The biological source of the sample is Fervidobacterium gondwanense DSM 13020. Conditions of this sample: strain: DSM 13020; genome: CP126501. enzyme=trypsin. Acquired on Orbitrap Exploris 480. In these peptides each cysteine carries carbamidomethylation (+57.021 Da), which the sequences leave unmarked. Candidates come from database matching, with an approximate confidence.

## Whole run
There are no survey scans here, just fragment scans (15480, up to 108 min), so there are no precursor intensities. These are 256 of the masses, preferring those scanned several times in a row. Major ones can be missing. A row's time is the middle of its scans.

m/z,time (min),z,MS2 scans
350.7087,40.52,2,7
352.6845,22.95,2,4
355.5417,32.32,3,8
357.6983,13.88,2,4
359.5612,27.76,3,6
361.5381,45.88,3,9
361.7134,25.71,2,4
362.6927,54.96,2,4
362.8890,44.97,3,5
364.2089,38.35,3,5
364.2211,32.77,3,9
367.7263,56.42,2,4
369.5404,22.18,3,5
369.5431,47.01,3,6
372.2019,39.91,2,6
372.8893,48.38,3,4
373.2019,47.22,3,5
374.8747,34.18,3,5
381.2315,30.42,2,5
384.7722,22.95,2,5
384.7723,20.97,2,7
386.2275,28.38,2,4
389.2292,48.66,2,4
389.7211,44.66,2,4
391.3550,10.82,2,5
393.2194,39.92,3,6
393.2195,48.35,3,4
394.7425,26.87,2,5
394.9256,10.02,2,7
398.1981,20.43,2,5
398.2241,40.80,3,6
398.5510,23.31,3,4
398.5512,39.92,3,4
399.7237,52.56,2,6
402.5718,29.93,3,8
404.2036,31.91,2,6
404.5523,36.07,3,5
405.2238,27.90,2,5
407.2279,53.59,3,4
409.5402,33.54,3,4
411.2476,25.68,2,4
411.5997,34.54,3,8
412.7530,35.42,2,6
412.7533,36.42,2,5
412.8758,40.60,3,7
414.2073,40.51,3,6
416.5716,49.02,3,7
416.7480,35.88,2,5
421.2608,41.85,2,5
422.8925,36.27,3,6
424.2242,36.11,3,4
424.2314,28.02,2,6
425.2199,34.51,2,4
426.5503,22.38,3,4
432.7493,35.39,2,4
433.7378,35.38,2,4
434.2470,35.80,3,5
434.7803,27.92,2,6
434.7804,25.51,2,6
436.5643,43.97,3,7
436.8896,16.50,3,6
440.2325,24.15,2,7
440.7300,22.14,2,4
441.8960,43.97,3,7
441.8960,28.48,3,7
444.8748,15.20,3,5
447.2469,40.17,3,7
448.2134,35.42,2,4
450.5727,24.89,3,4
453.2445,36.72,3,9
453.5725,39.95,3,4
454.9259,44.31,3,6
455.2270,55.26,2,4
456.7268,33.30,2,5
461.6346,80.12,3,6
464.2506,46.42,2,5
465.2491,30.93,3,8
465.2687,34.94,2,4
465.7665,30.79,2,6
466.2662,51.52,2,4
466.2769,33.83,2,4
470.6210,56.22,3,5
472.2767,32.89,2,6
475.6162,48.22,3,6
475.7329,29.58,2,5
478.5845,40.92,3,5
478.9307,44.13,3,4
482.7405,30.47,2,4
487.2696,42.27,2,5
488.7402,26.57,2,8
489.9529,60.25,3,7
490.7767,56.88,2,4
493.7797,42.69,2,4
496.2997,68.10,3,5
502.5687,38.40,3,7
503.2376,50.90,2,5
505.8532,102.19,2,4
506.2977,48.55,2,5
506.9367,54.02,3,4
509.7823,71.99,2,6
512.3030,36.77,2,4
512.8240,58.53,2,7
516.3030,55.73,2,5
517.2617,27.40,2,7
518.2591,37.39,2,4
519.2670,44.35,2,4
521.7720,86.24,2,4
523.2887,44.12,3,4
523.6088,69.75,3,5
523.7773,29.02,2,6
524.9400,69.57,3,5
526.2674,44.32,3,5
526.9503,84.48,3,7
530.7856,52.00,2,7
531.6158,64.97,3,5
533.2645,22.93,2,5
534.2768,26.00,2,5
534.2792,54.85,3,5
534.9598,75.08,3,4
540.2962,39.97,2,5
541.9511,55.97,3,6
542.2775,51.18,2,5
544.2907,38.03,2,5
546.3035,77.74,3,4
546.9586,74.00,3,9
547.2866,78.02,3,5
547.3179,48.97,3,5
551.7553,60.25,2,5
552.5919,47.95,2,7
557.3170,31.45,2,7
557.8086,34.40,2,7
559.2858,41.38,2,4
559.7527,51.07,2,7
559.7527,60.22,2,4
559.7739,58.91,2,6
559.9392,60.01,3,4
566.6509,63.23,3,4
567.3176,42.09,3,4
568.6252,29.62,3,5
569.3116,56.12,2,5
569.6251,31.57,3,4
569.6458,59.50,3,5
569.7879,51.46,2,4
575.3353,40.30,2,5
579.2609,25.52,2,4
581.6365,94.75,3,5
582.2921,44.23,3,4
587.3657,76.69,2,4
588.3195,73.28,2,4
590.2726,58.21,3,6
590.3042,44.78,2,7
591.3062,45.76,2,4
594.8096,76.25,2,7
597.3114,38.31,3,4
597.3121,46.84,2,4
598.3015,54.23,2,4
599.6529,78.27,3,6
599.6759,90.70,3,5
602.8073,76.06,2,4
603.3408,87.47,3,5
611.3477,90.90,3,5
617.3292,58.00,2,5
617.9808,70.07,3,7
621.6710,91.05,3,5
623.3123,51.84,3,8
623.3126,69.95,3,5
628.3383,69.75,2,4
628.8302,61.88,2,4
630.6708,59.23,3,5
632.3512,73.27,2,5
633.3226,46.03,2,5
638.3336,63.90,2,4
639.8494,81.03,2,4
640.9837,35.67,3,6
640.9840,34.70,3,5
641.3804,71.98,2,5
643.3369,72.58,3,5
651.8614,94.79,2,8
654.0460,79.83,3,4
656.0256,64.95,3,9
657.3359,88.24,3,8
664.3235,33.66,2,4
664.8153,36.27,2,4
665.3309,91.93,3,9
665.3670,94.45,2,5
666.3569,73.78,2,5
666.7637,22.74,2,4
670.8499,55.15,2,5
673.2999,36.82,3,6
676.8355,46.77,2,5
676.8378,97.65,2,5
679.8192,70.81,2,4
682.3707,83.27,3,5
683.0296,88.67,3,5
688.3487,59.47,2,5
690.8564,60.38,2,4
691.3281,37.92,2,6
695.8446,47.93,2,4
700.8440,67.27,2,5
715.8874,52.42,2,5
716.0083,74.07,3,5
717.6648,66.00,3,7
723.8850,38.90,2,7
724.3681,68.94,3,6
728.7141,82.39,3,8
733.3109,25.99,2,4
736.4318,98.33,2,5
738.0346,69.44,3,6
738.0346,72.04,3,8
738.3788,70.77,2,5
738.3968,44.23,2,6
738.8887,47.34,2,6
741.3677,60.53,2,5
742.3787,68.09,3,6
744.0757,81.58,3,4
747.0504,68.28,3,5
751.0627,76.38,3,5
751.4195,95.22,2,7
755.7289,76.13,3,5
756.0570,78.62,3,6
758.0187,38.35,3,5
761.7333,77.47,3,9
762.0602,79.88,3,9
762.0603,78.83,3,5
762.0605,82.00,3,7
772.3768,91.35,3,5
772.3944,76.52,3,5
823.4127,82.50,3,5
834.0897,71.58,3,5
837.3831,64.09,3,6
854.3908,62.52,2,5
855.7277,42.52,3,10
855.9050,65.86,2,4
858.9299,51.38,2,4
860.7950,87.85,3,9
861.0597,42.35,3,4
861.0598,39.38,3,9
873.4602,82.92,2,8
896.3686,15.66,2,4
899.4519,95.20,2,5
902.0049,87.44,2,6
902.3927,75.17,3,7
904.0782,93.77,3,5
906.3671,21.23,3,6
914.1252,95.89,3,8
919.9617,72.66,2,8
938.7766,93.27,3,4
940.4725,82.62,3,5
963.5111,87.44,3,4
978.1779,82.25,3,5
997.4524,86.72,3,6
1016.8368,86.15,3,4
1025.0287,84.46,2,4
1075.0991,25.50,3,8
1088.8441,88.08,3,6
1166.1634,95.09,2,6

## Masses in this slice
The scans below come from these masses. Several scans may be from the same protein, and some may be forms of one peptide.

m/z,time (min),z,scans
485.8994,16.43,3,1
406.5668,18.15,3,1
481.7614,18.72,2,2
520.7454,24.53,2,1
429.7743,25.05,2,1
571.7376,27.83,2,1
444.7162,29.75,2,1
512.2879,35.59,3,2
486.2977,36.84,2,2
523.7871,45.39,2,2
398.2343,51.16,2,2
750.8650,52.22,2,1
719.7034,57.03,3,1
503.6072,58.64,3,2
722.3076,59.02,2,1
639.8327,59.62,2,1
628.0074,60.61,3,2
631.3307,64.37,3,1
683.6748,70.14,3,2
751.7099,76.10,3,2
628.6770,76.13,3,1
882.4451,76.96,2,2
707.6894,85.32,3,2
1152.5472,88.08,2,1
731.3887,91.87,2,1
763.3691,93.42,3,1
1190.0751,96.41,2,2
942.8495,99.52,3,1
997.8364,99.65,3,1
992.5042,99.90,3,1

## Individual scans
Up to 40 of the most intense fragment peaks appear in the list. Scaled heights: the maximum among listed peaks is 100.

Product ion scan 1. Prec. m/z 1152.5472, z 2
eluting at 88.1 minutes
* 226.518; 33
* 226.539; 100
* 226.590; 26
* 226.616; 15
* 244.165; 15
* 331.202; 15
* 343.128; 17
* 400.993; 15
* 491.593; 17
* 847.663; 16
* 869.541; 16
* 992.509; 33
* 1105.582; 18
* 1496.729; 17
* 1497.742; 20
Fragment ions:
- y2+, 244.165
- y3+, 331.202
- y10+, 992.509
- y11+, 1105.582
- y14+, 1496.729
- y14+ isotope, 1497.742
Sequence: LAAQNM(ox)YFEDIGAFTGEVSPK
Match probability: 90%
From: Triosephosphate isomerase (tpiA, A0A1M7T648)

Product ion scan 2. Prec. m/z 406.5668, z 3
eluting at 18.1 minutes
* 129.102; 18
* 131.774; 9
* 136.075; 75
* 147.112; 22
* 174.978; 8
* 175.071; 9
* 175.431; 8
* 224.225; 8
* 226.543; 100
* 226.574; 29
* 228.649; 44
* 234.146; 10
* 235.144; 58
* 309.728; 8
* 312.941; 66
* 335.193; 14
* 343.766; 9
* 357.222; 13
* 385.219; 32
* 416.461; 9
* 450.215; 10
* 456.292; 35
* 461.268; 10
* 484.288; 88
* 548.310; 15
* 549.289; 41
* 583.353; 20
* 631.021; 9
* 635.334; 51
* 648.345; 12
Fragment ions:
- y1-H2O+, 129.102
- y1+, 147.112
- a3+, 357.222
- b3+, 385.219
- a4+, 456.292
- y4+, 461.268
- b4+, 484.288
- y5+, 548.310
- b5+, 583.353
- y6+, 635.334
Sequence: VREVVSSSNIK
Match probability: 99%
From: Triosephosphate isomerase (tpiA, A0A1M7T648)

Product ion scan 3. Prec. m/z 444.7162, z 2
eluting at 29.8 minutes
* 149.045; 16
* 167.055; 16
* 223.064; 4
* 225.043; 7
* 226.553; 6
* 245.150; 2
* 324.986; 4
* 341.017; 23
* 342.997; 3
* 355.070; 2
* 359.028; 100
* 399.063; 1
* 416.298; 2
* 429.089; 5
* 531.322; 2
Fragment ions: none made
Sequence: unknown

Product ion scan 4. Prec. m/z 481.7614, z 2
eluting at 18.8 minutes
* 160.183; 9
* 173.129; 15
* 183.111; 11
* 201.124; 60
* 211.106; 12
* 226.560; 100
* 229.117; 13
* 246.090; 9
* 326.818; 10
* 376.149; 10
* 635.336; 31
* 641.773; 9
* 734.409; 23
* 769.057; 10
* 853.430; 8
Fragment ions:
- a2+, 201.124
- b2-H2O+, 211.106
- b2+, 229.117
- internal-SSSN, 376.149
- y6+, 635.336
- y7+, 734.409
Sequence: EVVSSSNIK
Match probability: 90%
From: Triosephosphate isomerase (tpiA, A0A1M7T648)

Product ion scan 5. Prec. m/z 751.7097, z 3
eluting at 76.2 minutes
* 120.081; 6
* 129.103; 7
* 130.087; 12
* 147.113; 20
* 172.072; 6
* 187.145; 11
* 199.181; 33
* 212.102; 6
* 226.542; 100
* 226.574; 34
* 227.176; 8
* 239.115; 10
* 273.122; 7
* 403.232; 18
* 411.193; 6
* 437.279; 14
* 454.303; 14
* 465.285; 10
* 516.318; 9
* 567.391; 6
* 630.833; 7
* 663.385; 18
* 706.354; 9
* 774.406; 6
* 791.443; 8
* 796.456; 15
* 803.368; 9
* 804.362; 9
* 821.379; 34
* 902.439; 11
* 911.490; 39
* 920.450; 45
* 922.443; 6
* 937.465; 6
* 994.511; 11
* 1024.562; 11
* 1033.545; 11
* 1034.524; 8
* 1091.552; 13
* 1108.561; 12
Fragment ions: none made
Sequence: unknown

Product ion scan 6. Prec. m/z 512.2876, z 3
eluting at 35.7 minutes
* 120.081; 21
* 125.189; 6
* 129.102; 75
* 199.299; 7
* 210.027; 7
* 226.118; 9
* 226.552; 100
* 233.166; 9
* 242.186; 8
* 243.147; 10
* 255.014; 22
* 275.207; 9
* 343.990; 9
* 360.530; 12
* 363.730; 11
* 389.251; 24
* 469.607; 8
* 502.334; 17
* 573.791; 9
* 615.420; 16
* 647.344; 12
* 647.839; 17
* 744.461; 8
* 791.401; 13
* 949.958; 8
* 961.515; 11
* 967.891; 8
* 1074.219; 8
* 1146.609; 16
Fragment ions:
- Imm-F, 120.081
- y1-H2O+, 129.102
- b2+, 242.186
- y2+, 275.207
- y6-H2O++, 363.730
- b3+, 389.251
- y4+, 502.334
- y5+, 615.420
- y11++, 647.344
- y6+, 744.461
- b7+, 791.401
- b10+, 1146.609
Sequence: KIFGETDELINKK
Match probability: 99%
From: Triosephosphate isomerase (tpiA, A0A1M7T648)

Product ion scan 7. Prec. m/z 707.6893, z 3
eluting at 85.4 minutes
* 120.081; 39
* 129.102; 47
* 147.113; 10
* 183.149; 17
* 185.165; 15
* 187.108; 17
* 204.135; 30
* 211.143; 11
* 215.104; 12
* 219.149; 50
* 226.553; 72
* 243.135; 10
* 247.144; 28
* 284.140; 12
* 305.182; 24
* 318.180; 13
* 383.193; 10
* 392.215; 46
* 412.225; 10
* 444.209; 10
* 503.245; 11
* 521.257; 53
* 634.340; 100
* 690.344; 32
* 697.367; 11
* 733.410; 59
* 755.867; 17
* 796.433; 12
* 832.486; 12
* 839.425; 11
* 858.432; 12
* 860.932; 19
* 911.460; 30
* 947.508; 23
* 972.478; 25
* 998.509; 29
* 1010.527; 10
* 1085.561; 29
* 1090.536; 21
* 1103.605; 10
Fragment ions:
- Imm-F, 120.081
- y1-H2O+, 129.102
- y1+, 147.113
- b4-H2O+, 383.193
- y5+, 690.344
- y12++, 755.867
- y14++, 860.932
- y15++, 911.460
- y9+, 1090.536
Sequence: EGLTPIFCIGETLEEREK
Match probability: 90%
From: Triosephosphate isomerase (tpiA, A0A1M7T648)

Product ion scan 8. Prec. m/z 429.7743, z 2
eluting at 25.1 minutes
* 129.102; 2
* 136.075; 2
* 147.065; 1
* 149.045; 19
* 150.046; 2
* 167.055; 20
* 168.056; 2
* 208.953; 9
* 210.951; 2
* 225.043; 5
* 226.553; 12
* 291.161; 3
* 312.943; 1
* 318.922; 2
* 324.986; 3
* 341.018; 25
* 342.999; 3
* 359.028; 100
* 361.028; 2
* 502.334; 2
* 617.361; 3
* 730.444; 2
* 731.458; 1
Fragment ions:
- y4+, 502.334
- y5+, 617.361
- y6+, 730.444
Sequence: KIDIITR
Match probability: 80%
From: DUF2194 domain-containing protein (SAMN02745226_00578, A0A1M7S787), if the peptide is right

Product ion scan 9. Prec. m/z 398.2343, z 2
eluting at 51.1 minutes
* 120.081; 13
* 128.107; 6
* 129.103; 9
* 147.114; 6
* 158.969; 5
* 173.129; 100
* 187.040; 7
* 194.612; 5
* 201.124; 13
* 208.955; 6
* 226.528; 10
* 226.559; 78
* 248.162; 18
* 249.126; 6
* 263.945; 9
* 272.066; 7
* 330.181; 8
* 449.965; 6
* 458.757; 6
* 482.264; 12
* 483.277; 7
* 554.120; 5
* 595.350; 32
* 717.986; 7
Fragment ions:
- Imm-F, 120.081
- y1-H2O+, 129.103
- y1+, 147.114
- a2+, 173.129
- b2+, 201.124
- y2+, 248.162
- internal-FT, 249.126
- y4+, 482.264
- y5+, 595.350
Sequence: SILSFTK
Match probability: 95%
From: 4-hydroxy-tetrahydrodipicolinate reductase (SAMN02745226_00313, A0A1M7RXJ2)

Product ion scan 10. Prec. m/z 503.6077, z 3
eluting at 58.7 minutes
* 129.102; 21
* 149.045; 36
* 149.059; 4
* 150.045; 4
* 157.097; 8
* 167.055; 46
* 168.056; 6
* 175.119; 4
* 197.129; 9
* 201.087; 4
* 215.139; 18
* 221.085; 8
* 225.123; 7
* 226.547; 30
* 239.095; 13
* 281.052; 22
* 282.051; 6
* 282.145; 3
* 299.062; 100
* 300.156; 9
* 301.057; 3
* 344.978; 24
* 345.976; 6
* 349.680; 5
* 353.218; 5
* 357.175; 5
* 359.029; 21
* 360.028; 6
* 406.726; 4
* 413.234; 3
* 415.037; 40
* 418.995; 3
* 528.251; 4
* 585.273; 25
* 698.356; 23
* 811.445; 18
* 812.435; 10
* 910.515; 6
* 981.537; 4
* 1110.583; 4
Fragment ions:
- y1+, 175.119
- a2+, 215.139
- b2-H2O+, 225.123
- b3-H2O+, 282.145
- b3+, 300.156
- y6++, 349.680
- internal-GVEA, 357.175
- y4+, 528.251
- y5+, 585.273
- y6+, 698.356
- b8+, 811.445
- y8+, 910.515
- y9+, 981.537
- y10+, 1110.583
Sequence: ELGVEAVIIGHSER
Match probability: 99%
From: Triosephosphate isomerase (tpiA, A0A1M7T648)

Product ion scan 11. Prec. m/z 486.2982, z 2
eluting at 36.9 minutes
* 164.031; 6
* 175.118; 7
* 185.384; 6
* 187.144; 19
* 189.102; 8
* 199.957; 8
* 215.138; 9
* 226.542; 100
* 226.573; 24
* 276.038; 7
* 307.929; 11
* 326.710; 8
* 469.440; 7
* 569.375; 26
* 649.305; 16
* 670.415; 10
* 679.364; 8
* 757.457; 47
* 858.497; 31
Fragment ions:
- y1+, 175.118
- a2+, 187.144
- b2+, 215.138
- y6-H2O++, 326.710
- y5+, 569.375
- y6+, 670.415
- y7+, 757.457
- y8+, 858.497
Sequence: ITSTPAIIR
Match probability: 99%
From: Outer membrane protein assembly factor BamB, contains PQQ-like beta-propeller repeat (SAMN02745226_00208, A0A1M7RVC9)

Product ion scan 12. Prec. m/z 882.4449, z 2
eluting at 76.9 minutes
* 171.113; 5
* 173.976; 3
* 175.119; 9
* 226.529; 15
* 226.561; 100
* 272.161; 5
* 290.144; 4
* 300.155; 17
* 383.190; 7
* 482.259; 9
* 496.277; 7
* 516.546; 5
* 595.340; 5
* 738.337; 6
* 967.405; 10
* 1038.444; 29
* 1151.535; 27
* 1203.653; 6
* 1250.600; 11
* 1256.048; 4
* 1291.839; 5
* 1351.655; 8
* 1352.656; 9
Fragment ions:
- b2+, 171.113
- y1+, 175.119
- a3+, 272.161
- y2+, 290.144
- b3+, 300.155
- b5-H2O+, 496.277
- b6-H2O+, 595.340
- y6+, 738.337
- y8+, 967.405
- y9+, 1038.444
- y10+, 1151.535
- y11+, 1250.600
- y12+, 1351.655
- y12+ isotope, 1352.656
Sequence: IGELTVIANDTAFEDR
Match probability: 99%
From: Acetate CoA/acetoacetate CoA-transferase alpha subunit (SAMN02745226_01373, A0A1M7SZ67)

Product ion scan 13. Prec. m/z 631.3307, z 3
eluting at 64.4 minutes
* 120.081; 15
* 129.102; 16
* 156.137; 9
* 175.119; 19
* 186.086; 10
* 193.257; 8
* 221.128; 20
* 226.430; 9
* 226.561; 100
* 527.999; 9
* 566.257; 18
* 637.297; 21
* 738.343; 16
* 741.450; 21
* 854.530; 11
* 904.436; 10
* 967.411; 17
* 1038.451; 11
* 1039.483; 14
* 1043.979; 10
Against scan 12, this peptide measures about 128.10 Da heavier. The peaks in common include that scan's y1+, y6+, y8+ and y9+.
Fragment ions:
- Imm-F, 120.081
- y1+, 175.119
- internal-AN, 186.086
- y4+, 566.257
- y5+, 637.297
- y6+, 738.343
- b7+, 741.450
- b8+, 854.530
- y8+, 967.411
- y9+, 1038.451
Sequence: KIGELTVIANDTAFEDR
Match probability: 90%
From: Acetate CoA/acetoacetate CoA-transferase alpha subunit (SAMN02745226_01373, A0A1M7SZ67)

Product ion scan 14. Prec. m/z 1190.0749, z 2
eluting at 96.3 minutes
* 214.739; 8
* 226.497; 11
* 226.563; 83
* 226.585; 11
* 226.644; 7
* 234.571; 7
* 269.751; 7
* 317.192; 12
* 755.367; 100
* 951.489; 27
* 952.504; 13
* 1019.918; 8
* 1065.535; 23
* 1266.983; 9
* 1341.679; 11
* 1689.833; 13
Fragment ions:
- y3+, 317.192
- y7+, 755.367
- y9+, 951.489
- y10+, 1065.535
- y12+, 1341.679
- y16+, 1689.833
Sequence: VAGFEWGSGFYINPVPPEDAAR
Match probability: 90%
From: Galactose-1-phosphate uridylyltransferase (SAMN02745226_01525, A0A1M7T4S4)

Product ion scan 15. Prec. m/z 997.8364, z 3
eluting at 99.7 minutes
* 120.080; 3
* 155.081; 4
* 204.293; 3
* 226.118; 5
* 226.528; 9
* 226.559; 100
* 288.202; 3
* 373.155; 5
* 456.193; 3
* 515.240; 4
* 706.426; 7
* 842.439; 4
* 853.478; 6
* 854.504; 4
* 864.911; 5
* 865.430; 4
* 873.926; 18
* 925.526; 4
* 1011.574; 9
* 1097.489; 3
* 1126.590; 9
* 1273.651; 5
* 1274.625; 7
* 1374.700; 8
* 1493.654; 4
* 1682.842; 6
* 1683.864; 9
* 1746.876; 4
Fragment ions:
- Imm-F, 120.080
- internal-PGA, 226.118
- y2+, 288.202
- internal-PGAM(ox), 373.155
- b5+, 515.240
- y6+, 706.426
- y7+, 853.478
- y16-H2O++, 864.911
- y16-NH3++, 865.430
- y16++, 873.926
- y9+, 1011.574
- y10+, 1126.590
- y11+, 1273.651
- y25++, 1274.625
- y12+, 1374.700
- y16-CH4SO+, 1682.842
- y16+, 1746.876
Sequence: DLTNAGAGFITALPGAM(ox)TFDSAFSFAIIR
Match probability: 85%
From: Acetate CoA/acetoacetate CoA-transferase beta subunit (SAMN02745226_01372, A0A1M7SZ29)

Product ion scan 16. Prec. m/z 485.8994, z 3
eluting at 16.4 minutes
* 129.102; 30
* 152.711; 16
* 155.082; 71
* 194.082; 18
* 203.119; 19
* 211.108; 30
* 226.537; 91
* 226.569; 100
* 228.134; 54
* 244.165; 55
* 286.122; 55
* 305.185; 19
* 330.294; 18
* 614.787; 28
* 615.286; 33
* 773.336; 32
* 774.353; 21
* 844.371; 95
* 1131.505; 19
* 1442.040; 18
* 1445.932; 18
Fragment ions:
- y1-H2O+, 129.102
- b2-NH3+, 211.108
- b2+, 228.134
- internal-PGM, 286.122
- y3+, 305.185
- y12++, 614.787
- y12++ isotope, 615.286
- y7+, 773.336
- y8+, 844.371
- y11+, 1131.505
Sequence: VQPGMVAGCNHSAK
Match probability: 90%
From: 4-hydroxy-tetrahydrodipicolinate reductase (SAMN02745226_00313, A0A1M7RXJ2)

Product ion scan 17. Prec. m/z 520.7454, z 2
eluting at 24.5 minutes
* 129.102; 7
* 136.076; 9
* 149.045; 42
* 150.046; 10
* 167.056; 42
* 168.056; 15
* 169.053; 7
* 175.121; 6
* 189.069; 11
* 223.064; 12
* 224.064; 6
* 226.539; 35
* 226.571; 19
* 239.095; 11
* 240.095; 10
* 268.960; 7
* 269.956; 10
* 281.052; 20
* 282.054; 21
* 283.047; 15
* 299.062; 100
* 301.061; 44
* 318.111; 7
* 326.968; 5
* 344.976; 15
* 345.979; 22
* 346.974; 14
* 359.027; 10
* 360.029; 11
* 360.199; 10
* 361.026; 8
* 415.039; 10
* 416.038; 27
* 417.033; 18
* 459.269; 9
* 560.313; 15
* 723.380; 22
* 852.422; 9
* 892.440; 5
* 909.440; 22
Fragment ions:
- Imm-Y, 136.076
- y1+, 175.121
- b2+, 189.069
- b3+, 318.111
- y3+, 360.199
- y4+, 459.269
- y5+, 560.313
- y6+, 723.380
- y7+, 852.422
- y8+, 909.440
Sequence: MGEYTVGQR
Match probability: 99%
From: Outer membrane protein assembly factor BamB, contains PQQ-like beta-propeller repeat (SAMN02745226_00208, A0A1M7RVC9)

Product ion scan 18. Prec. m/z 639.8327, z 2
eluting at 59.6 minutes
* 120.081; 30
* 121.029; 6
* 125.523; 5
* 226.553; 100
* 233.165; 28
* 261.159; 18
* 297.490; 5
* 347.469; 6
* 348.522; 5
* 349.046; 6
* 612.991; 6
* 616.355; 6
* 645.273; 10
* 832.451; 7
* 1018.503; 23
Fragment ions:
- Imm-F, 120.081
- a2+, 233.165
- b2+, 261.159
- y5+, 616.355
- y7+, 832.451
- b9+, 1018.503
Sequence: IFGETDELINK
Match probability: 90%
From: Triosephosphate isomerase (tpiA, A0A1M7T648)

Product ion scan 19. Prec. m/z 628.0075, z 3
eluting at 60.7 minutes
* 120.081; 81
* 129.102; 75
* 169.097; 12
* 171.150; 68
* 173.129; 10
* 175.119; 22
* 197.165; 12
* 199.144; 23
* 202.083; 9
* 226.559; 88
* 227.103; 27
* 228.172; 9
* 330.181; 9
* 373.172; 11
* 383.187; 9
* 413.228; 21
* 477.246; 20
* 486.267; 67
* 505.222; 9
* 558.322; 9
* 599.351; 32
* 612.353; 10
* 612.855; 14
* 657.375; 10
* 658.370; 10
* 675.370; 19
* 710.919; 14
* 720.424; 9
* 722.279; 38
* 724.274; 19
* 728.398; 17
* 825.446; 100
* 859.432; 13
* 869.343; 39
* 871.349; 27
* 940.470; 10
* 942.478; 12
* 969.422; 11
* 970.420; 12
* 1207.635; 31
Fragment ions:
- Imm-F, 120.081
- internal-PA, 169.097
- a2+, 171.150
- y1+, 175.119
- b2+, 199.144
- internal-SN, 202.083
- internal-PE, 227.103
- b4-NH3+, 383.187
- y7++, 413.228
- internal-SNKF, 477.246
- y4+, 486.267
- y5+, 599.351
- b6-H2O+, 657.375
- b6+, 675.370
- y6+, 728.398
- y7+, 825.446
- y8+, 940.470
- y11+, 1207.635
Sequence: VVSNKFPAVDPELPVDR
Match probability: 99%
From: Galactose-1-phosphate uridylyltransferase (SAMN02745226_01525, A0A1M7T4S4)

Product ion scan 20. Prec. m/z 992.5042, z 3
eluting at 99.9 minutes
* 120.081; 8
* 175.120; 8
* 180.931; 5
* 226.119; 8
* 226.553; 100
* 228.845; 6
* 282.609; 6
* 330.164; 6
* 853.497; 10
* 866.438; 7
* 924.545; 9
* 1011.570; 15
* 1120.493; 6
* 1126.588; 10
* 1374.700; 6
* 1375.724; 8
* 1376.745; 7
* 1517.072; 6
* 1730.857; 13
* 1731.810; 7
Compared with scan 15, this peptide measures about 16.00 Da lighter. The peaks in common include scan 15's y7+, y9+, y10+ and y12+. Shifted by that mass: that scan's y16+ to 1730.857.
Fragment ions:
- Imm-F, 120.081
- y1+, 175.120
- internal-PGA, 226.119
- b3+, 330.164
- y7+, 853.497
- y8+, 924.545
- y9+, 1011.570
- y10+, 1126.588
- y12+, 1374.700
- y16+, 1730.857
Sequence: DLTNAGAGFITALPGAMTFDSAFSFAIIR
Match probability: 90%
From: Acetate CoA/acetoacetate CoA-transferase beta subunit (SAMN02745226_01372, A0A1M7SZ29)

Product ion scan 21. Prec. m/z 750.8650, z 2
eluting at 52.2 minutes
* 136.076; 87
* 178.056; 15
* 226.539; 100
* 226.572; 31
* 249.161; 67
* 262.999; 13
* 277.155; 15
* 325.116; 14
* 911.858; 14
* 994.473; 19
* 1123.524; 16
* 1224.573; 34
Fragment ions:
- Imm-Y, 136.076
- a2+, 249.161
- b2+, 277.155
- y8+, 994.473
- y9+, 1123.524
- y10+, 1224.573
Sequence: YLTENYQEALEK
Match probability: 90%
From: Galactose-1-phosphate uridylyltransferase (SAMN02745226_01525, A0A1M7T4S4)

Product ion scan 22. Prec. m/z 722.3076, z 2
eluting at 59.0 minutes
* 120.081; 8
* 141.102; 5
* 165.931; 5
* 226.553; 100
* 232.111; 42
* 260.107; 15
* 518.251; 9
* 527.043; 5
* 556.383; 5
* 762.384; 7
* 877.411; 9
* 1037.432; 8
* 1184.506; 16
Fragment ions:
- Imm-F, 120.081
- a2+, 232.111
- b2+, 260.107
- y4+, 518.251
- y6+, 762.384
- y7+, 877.411
- y8+, 1037.432
- y9+, 1184.506
Sequence: CVFCDMINQEK
Match probability: 99%
From: Galactose-1-phosphate uridylyltransferase (SAMN02745226_01525, A0A1M7T4S4)

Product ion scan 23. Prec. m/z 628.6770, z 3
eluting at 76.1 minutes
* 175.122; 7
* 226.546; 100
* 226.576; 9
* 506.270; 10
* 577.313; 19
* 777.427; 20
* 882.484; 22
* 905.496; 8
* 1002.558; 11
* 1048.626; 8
Fragment ions:
- y1+, 175.122
- y4+, 506.270
- y5+, 577.313
- y7+, 777.427
- b9+, 882.484
- y8+, 905.496
- y9+, 1002.558
Sequence: GTIVGHIGFPQSIAMISR
Match probability: 90%
From: 4-hydroxy-tetrahydrodipicolinate reductase (SAMN02745226_00313, A0A1M7RXJ2)

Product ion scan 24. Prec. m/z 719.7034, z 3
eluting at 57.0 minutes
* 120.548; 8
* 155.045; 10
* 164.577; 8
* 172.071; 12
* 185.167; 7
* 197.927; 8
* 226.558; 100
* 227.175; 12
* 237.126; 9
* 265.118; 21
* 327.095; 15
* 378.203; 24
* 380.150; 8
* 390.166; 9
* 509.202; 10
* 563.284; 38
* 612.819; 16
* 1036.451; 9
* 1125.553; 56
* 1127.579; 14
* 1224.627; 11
Fragment ions:
- b2-NH3+, 155.045
- b2+, 172.071
- b4-NH3+, 327.095
- internal-TYL, 378.203
- y11++, 563.284
- y12++, 612.819
- y11+, 1125.553
- y12+, 1224.627
Sequence: GNDGVTYLIVPSSHQSLNAGK
Match probability: 60%
From: Outer membrane protein assembly factor BamB, contains PQQ-like beta-propeller repeat (SAMN02745226_00208, A0A1M7RVC9), if the peptide is right

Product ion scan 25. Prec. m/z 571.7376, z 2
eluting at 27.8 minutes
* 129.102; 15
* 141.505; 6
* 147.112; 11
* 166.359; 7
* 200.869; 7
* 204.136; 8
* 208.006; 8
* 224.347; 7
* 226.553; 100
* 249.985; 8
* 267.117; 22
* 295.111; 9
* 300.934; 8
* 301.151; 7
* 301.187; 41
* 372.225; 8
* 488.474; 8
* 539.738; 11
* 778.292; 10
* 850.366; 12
Fragment ions: none made
Sequence: not identified

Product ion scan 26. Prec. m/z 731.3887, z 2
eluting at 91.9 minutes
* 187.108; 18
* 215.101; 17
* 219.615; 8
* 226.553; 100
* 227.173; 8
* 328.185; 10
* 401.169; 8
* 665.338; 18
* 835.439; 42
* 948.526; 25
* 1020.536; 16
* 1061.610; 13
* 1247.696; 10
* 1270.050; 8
Fragment ions:
- a2+, 187.108
- b2+, 215.101
- internal-LL, 227.173
- b4+, 401.169
- y6+, 665.338
- y8+, 835.439
- y9+, 948.526
- y10+, 1061.610
- y12+, 1247.696
Sequence: DVGELLGLGNYGVR
Match probability: 90%
From: 4-hydroxy-tetrahydrodipicolinate reductase (SAMN02745226_00313, A0A1M7RXJ2)

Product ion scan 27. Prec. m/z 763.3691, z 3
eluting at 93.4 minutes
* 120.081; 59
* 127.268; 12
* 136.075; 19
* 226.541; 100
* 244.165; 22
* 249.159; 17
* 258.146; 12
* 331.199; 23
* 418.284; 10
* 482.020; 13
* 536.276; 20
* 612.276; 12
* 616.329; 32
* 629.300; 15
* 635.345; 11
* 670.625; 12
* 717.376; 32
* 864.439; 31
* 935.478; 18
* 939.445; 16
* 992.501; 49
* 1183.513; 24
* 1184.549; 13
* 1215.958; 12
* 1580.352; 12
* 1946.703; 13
Against scan 1, this peptide measures about 15.99 Da lighter. The peaks in common include scan 1's y2+, y3+ and y10+.
Fragment ions:
- Imm-F, 120.081
- Imm-Y, 136.075
- y2+, 244.165
- y3+, 331.199
- b6-NH3+, 612.276
- y6+, 616.329
- b6+, 629.300
- y7+, 717.376
- y8+, 864.439
- y9+, 935.478
- b8+, 939.445
- y10+, 992.501
- b10+, 1183.513
Sequence: LAAQNMYFEDIGAFTGEVSPK
Match probability: 99%
From: Triosephosphate isomerase (tpiA, A0A1M7T648)

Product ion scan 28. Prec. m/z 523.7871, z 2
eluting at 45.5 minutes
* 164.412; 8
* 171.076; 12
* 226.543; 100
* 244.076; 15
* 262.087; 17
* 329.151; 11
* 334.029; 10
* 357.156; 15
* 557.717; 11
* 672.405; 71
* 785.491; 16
Fragment ions:
- b2-H2O+, 244.076
- b2+, 262.087
- b3-H2O+, 357.156
- y6+, 672.405
- y7+, 785.491
Sequence: CTLPLTSVR
Match probability: 90%
From: Acetate CoA/acetoacetate CoA-transferase beta subunit (SAMN02745226_01372, A0A1M7SZ29)

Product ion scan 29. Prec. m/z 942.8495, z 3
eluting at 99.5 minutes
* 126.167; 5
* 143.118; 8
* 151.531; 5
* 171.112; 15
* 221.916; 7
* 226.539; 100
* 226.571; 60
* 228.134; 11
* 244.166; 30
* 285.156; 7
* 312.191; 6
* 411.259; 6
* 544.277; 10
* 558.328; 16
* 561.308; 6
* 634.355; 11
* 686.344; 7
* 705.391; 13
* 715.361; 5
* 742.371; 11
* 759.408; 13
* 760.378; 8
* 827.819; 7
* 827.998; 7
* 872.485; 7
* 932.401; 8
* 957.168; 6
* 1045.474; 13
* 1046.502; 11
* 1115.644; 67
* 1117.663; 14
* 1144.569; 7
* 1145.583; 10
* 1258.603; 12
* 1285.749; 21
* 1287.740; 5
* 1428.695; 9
Fragment ions:
- a2+, 143.118
- b2+, 171.112
- internal-NL, 228.134
- y2+, 244.166
- internal-NLG, 285.156
- internal-LPT, 312.191
- internal-PTLV, 411.259
- b5+, 544.277
- y10++, 558.328
- y5+, 634.355
- y6+, 705.391
- b9+, 932.401
- b10+, 1045.474
- y10+, 1115.644
- b11+, 1144.569
- b12+, 1258.603
- y12+, 1285.749
- b14+, 1428.695
Sequence: VAMELSEGDLVNLGIGLPTLVANYIPK
Match probability: 90%
From: Acetate CoA/acetoacetate CoA-transferase beta subunit (SAMN02745226_01372, A0A1M7SZ29)

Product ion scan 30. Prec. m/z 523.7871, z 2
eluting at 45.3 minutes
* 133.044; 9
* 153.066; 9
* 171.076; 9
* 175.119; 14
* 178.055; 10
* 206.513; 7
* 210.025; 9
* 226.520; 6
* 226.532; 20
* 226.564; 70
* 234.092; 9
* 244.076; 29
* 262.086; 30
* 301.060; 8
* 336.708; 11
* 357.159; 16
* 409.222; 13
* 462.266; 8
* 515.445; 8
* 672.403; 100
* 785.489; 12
The same precursor as scan 28 and at about the same time. The peaks in common include that scan's b2+, y6+ and y7+.
Fragment ions:
- a1+, 133.044
- y1+, 175.119
- a2+, 234.092
- b2-H2O+, 244.076
- b2+, 262.086
- y6++, 336.708
- b3-H2O+, 357.159
- y4+, 462.266
- y6+, 672.403
- y7+, 785.489
Sequence: CTLPLTSVR
Match probability: 99%
From: Acetate CoA/acetoacetate CoA-transferase beta subunit (SAMN02745226_01372, A0A1M7SZ29)

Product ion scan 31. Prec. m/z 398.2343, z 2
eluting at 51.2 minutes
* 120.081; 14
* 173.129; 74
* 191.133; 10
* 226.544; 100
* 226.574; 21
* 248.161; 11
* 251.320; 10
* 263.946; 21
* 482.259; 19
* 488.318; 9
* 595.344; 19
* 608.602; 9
The same precursor as scan 9 and at about the same time. Shared peaks include that scan's y2+, y4+ and y5+.
Fragment ions:
- Imm-F, 120.081
- a2+, 173.129
- y2+, 248.161
- y4+, 482.259
- y5+, 595.344
Sequence: SILSFTK
Match probability: 98%
From: 4-hydroxy-tetrahydrodipicolinate reductase (SAMN02745226_00313, A0A1M7RXJ2)

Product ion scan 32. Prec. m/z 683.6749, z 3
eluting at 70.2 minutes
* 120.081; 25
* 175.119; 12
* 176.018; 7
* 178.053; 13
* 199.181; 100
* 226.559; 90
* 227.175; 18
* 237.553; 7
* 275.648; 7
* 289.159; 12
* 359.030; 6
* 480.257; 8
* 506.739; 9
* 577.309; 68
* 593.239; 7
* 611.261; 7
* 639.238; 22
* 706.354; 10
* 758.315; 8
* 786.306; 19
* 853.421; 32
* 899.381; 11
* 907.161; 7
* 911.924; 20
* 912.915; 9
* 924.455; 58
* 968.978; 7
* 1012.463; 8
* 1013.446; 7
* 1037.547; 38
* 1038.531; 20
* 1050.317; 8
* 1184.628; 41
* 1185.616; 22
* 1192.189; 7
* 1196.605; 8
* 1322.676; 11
Fragment ions:
- Imm-F, 120.081
- y1+, 175.119
- a2+, 199.181
- b2+, 227.175
- y5++, 289.159
- y4+, 480.257
- b8++, 506.739
- y5+, 577.309
- y6+, 706.354
- y7+, 853.421
- y15++, 911.924
- y8+, 924.455
- b8+, 1012.463
- y9+, 1037.547
- b10+, 1196.605
Sequence: LIEENEHFIAFEPYAAR
Match probability: 99%
From: Galactose-1-phosphate uridylyltransferase (SAMN02745226_01525, A0A1M7T4S4)

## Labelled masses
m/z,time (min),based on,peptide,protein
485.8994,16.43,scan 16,VQPGMVAGCNHSAK,4-hydroxy-tetrahydrodipicolinate reductase (A0A1M7RXJ2)
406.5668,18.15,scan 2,VREVVSSSNIK,tpiA
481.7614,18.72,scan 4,EVVSSSNIK,tpiA
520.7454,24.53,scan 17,MGEYTVGQR,"Outer membrane protein assembly factor BamB, contains PQQ-like beta-propeller repeat (A0A1M7RVC9)"
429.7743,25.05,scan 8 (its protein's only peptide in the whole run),KIDIITR (uncertain),"DUF2194 domain-containing protein (A0A1M7S787), if the peptide is right (rests on one peptide)"
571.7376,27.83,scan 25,unassigned,-
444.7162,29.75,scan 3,unassigned,-
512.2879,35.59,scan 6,KIFGETDELINKK,tpiA
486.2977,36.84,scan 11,ITSTPAIIR,"Outer membrane protein assembly factor BamB, contains PQQ-like beta-propeller repeat (A0A1M7RVC9)"
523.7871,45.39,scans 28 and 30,CTLPLTSVR,Acetate CoA/acetoacetate CoA-transferase beta subunit (A0A1M7SZ29)
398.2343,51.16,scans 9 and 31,SILSFTK,4-hydroxy-tetrahydrodipicolinate reductase (A0A1M7RXJ2)
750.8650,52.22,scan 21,YLTENYQEALEK,Galactose-1-phosphate uridylyltransferase (A0A1M7T4S4)
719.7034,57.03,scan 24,GNDGVTYLIVPSSHQSLNAGK (uncertain),"Outer membrane protein assembly factor BamB, contains PQQ-like beta-propeller repeat (A0A1M7RVC9), if the peptide is right"
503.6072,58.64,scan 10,ELGVEAVIIGHSER,tpiA
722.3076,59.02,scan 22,CVFCDMINQEK,Galactose-1-phosphate uridylyltransferase (A0A1M7T4S4)
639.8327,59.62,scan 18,IFGETDELINK,tpiA
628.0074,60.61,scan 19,VVSNKFPAVDPELPVDR,Galactose-1-phosphate uridylyltransferase (A0A1M7T4S4)
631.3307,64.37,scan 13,KIGELTVIANDTAFEDR,Acetate CoA/acetoacetate CoA-transferase alpha subunit (A0A1M7SZ67)
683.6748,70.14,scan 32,LIEENEHFIAFEPYAAR,Galactose-1-phosphate uridylyltransferase (A0A1M7T4S4)
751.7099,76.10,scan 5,unassigned,-
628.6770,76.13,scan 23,GTIVGHIGFPQSIAMISR,4-hydroxy-tetrahydrodipicolinate reductase (A0A1M7RXJ2)
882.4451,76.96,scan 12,IGELTVIANDTAFEDR,Acetate CoA/acetoacetate CoA-transferase alpha subunit (A0A1M7SZ67)
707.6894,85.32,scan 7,EGLTPIFCIGETLEEREK,tpiA
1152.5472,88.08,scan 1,LAAQNM(ox)YFEDIGAFTGEVSPK,tpiA
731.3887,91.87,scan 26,DVGELLGLGNYGVR,4-hydroxy-tetrahydrodipicolinate reductase (A0A1M7RXJ2)
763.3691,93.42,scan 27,LAAQNMYFEDIGAFTGEVSPK,tpiA
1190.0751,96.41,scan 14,VAGFEWGSGFYINPVPPEDAAR,Galactose-1-phosphate uridylyltransferase (A0A1M7T4S4)
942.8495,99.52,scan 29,VAMELSEGDLVNLGIGLPTLVANYIPK,Acetate CoA/acetoacetate CoA-transferase beta subunit (A0A1M7SZ29)
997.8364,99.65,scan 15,DLTNAGAGFITALPGAM(ox)TFDSAFSFAIIR,Acetate CoA/acetoacetate CoA-transferase beta subunit (A0A1M7SZ29)
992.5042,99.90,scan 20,DLTNAGAGFITALPGAMTFDSAFSFAIIR,Acetate CoA/acetoacetate CoA-transferase beta subunit (A0A1M7SZ29)

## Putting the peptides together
- Scans 1, 2, 4, 6, 7, 10, 18 and 27: 7 peptides of Triosephosphate isomerase (tpiA, A0A1M7T648). These scans cover residues 39-70, 74-87, 89-101 and 108-125 of its 243 residues.
- Scans 9, 16, 23, 26 and 31: 4 peptides of 4-hydroxy-tetrahydrodipicolinate reductase (SAMN02745226_00313, A0A1M7RXJ2). These scans cover residues 41-54, 190-207, 236-249 and 330-336 of its 336 residues.
- Scans 11 and 17: 2 peptides of Outer membrane protein assembly factor BamB, contains PQQ-like beta-propeller repeat (SAMN02745226_00208, A0A1M7RVC9). These scans cover residues 307-324 of its 901 residues. Scan 24 may belong here too.
- Scans 12 and 13: 2 peptides of Acetate CoA/acetoacetate CoA-transferase alpha subunit (SAMN02745226_01373, A0A1M7SZ67). These scans cover residues 41-57 of its 217 residues.
- Scans 14, 19, 21, 22 and 32: 5 peptides of Galactose-1-phosphate uridylyltransferase (SAMN02745226_01525, A0A1M7T4S4). These scans cover residues 72-88, 195-205, 211-227 and 304-337 of its 340 residues.
- Scans 15, 20, 28, 29 and 30: 3 peptides of Acetate CoA/acetoacetate CoA-transferase beta subunit (SAMN02745226_01372, A0A1M7SZ29). These scans cover residues 13-39, 66-94 and 158-166 of its 216 residues.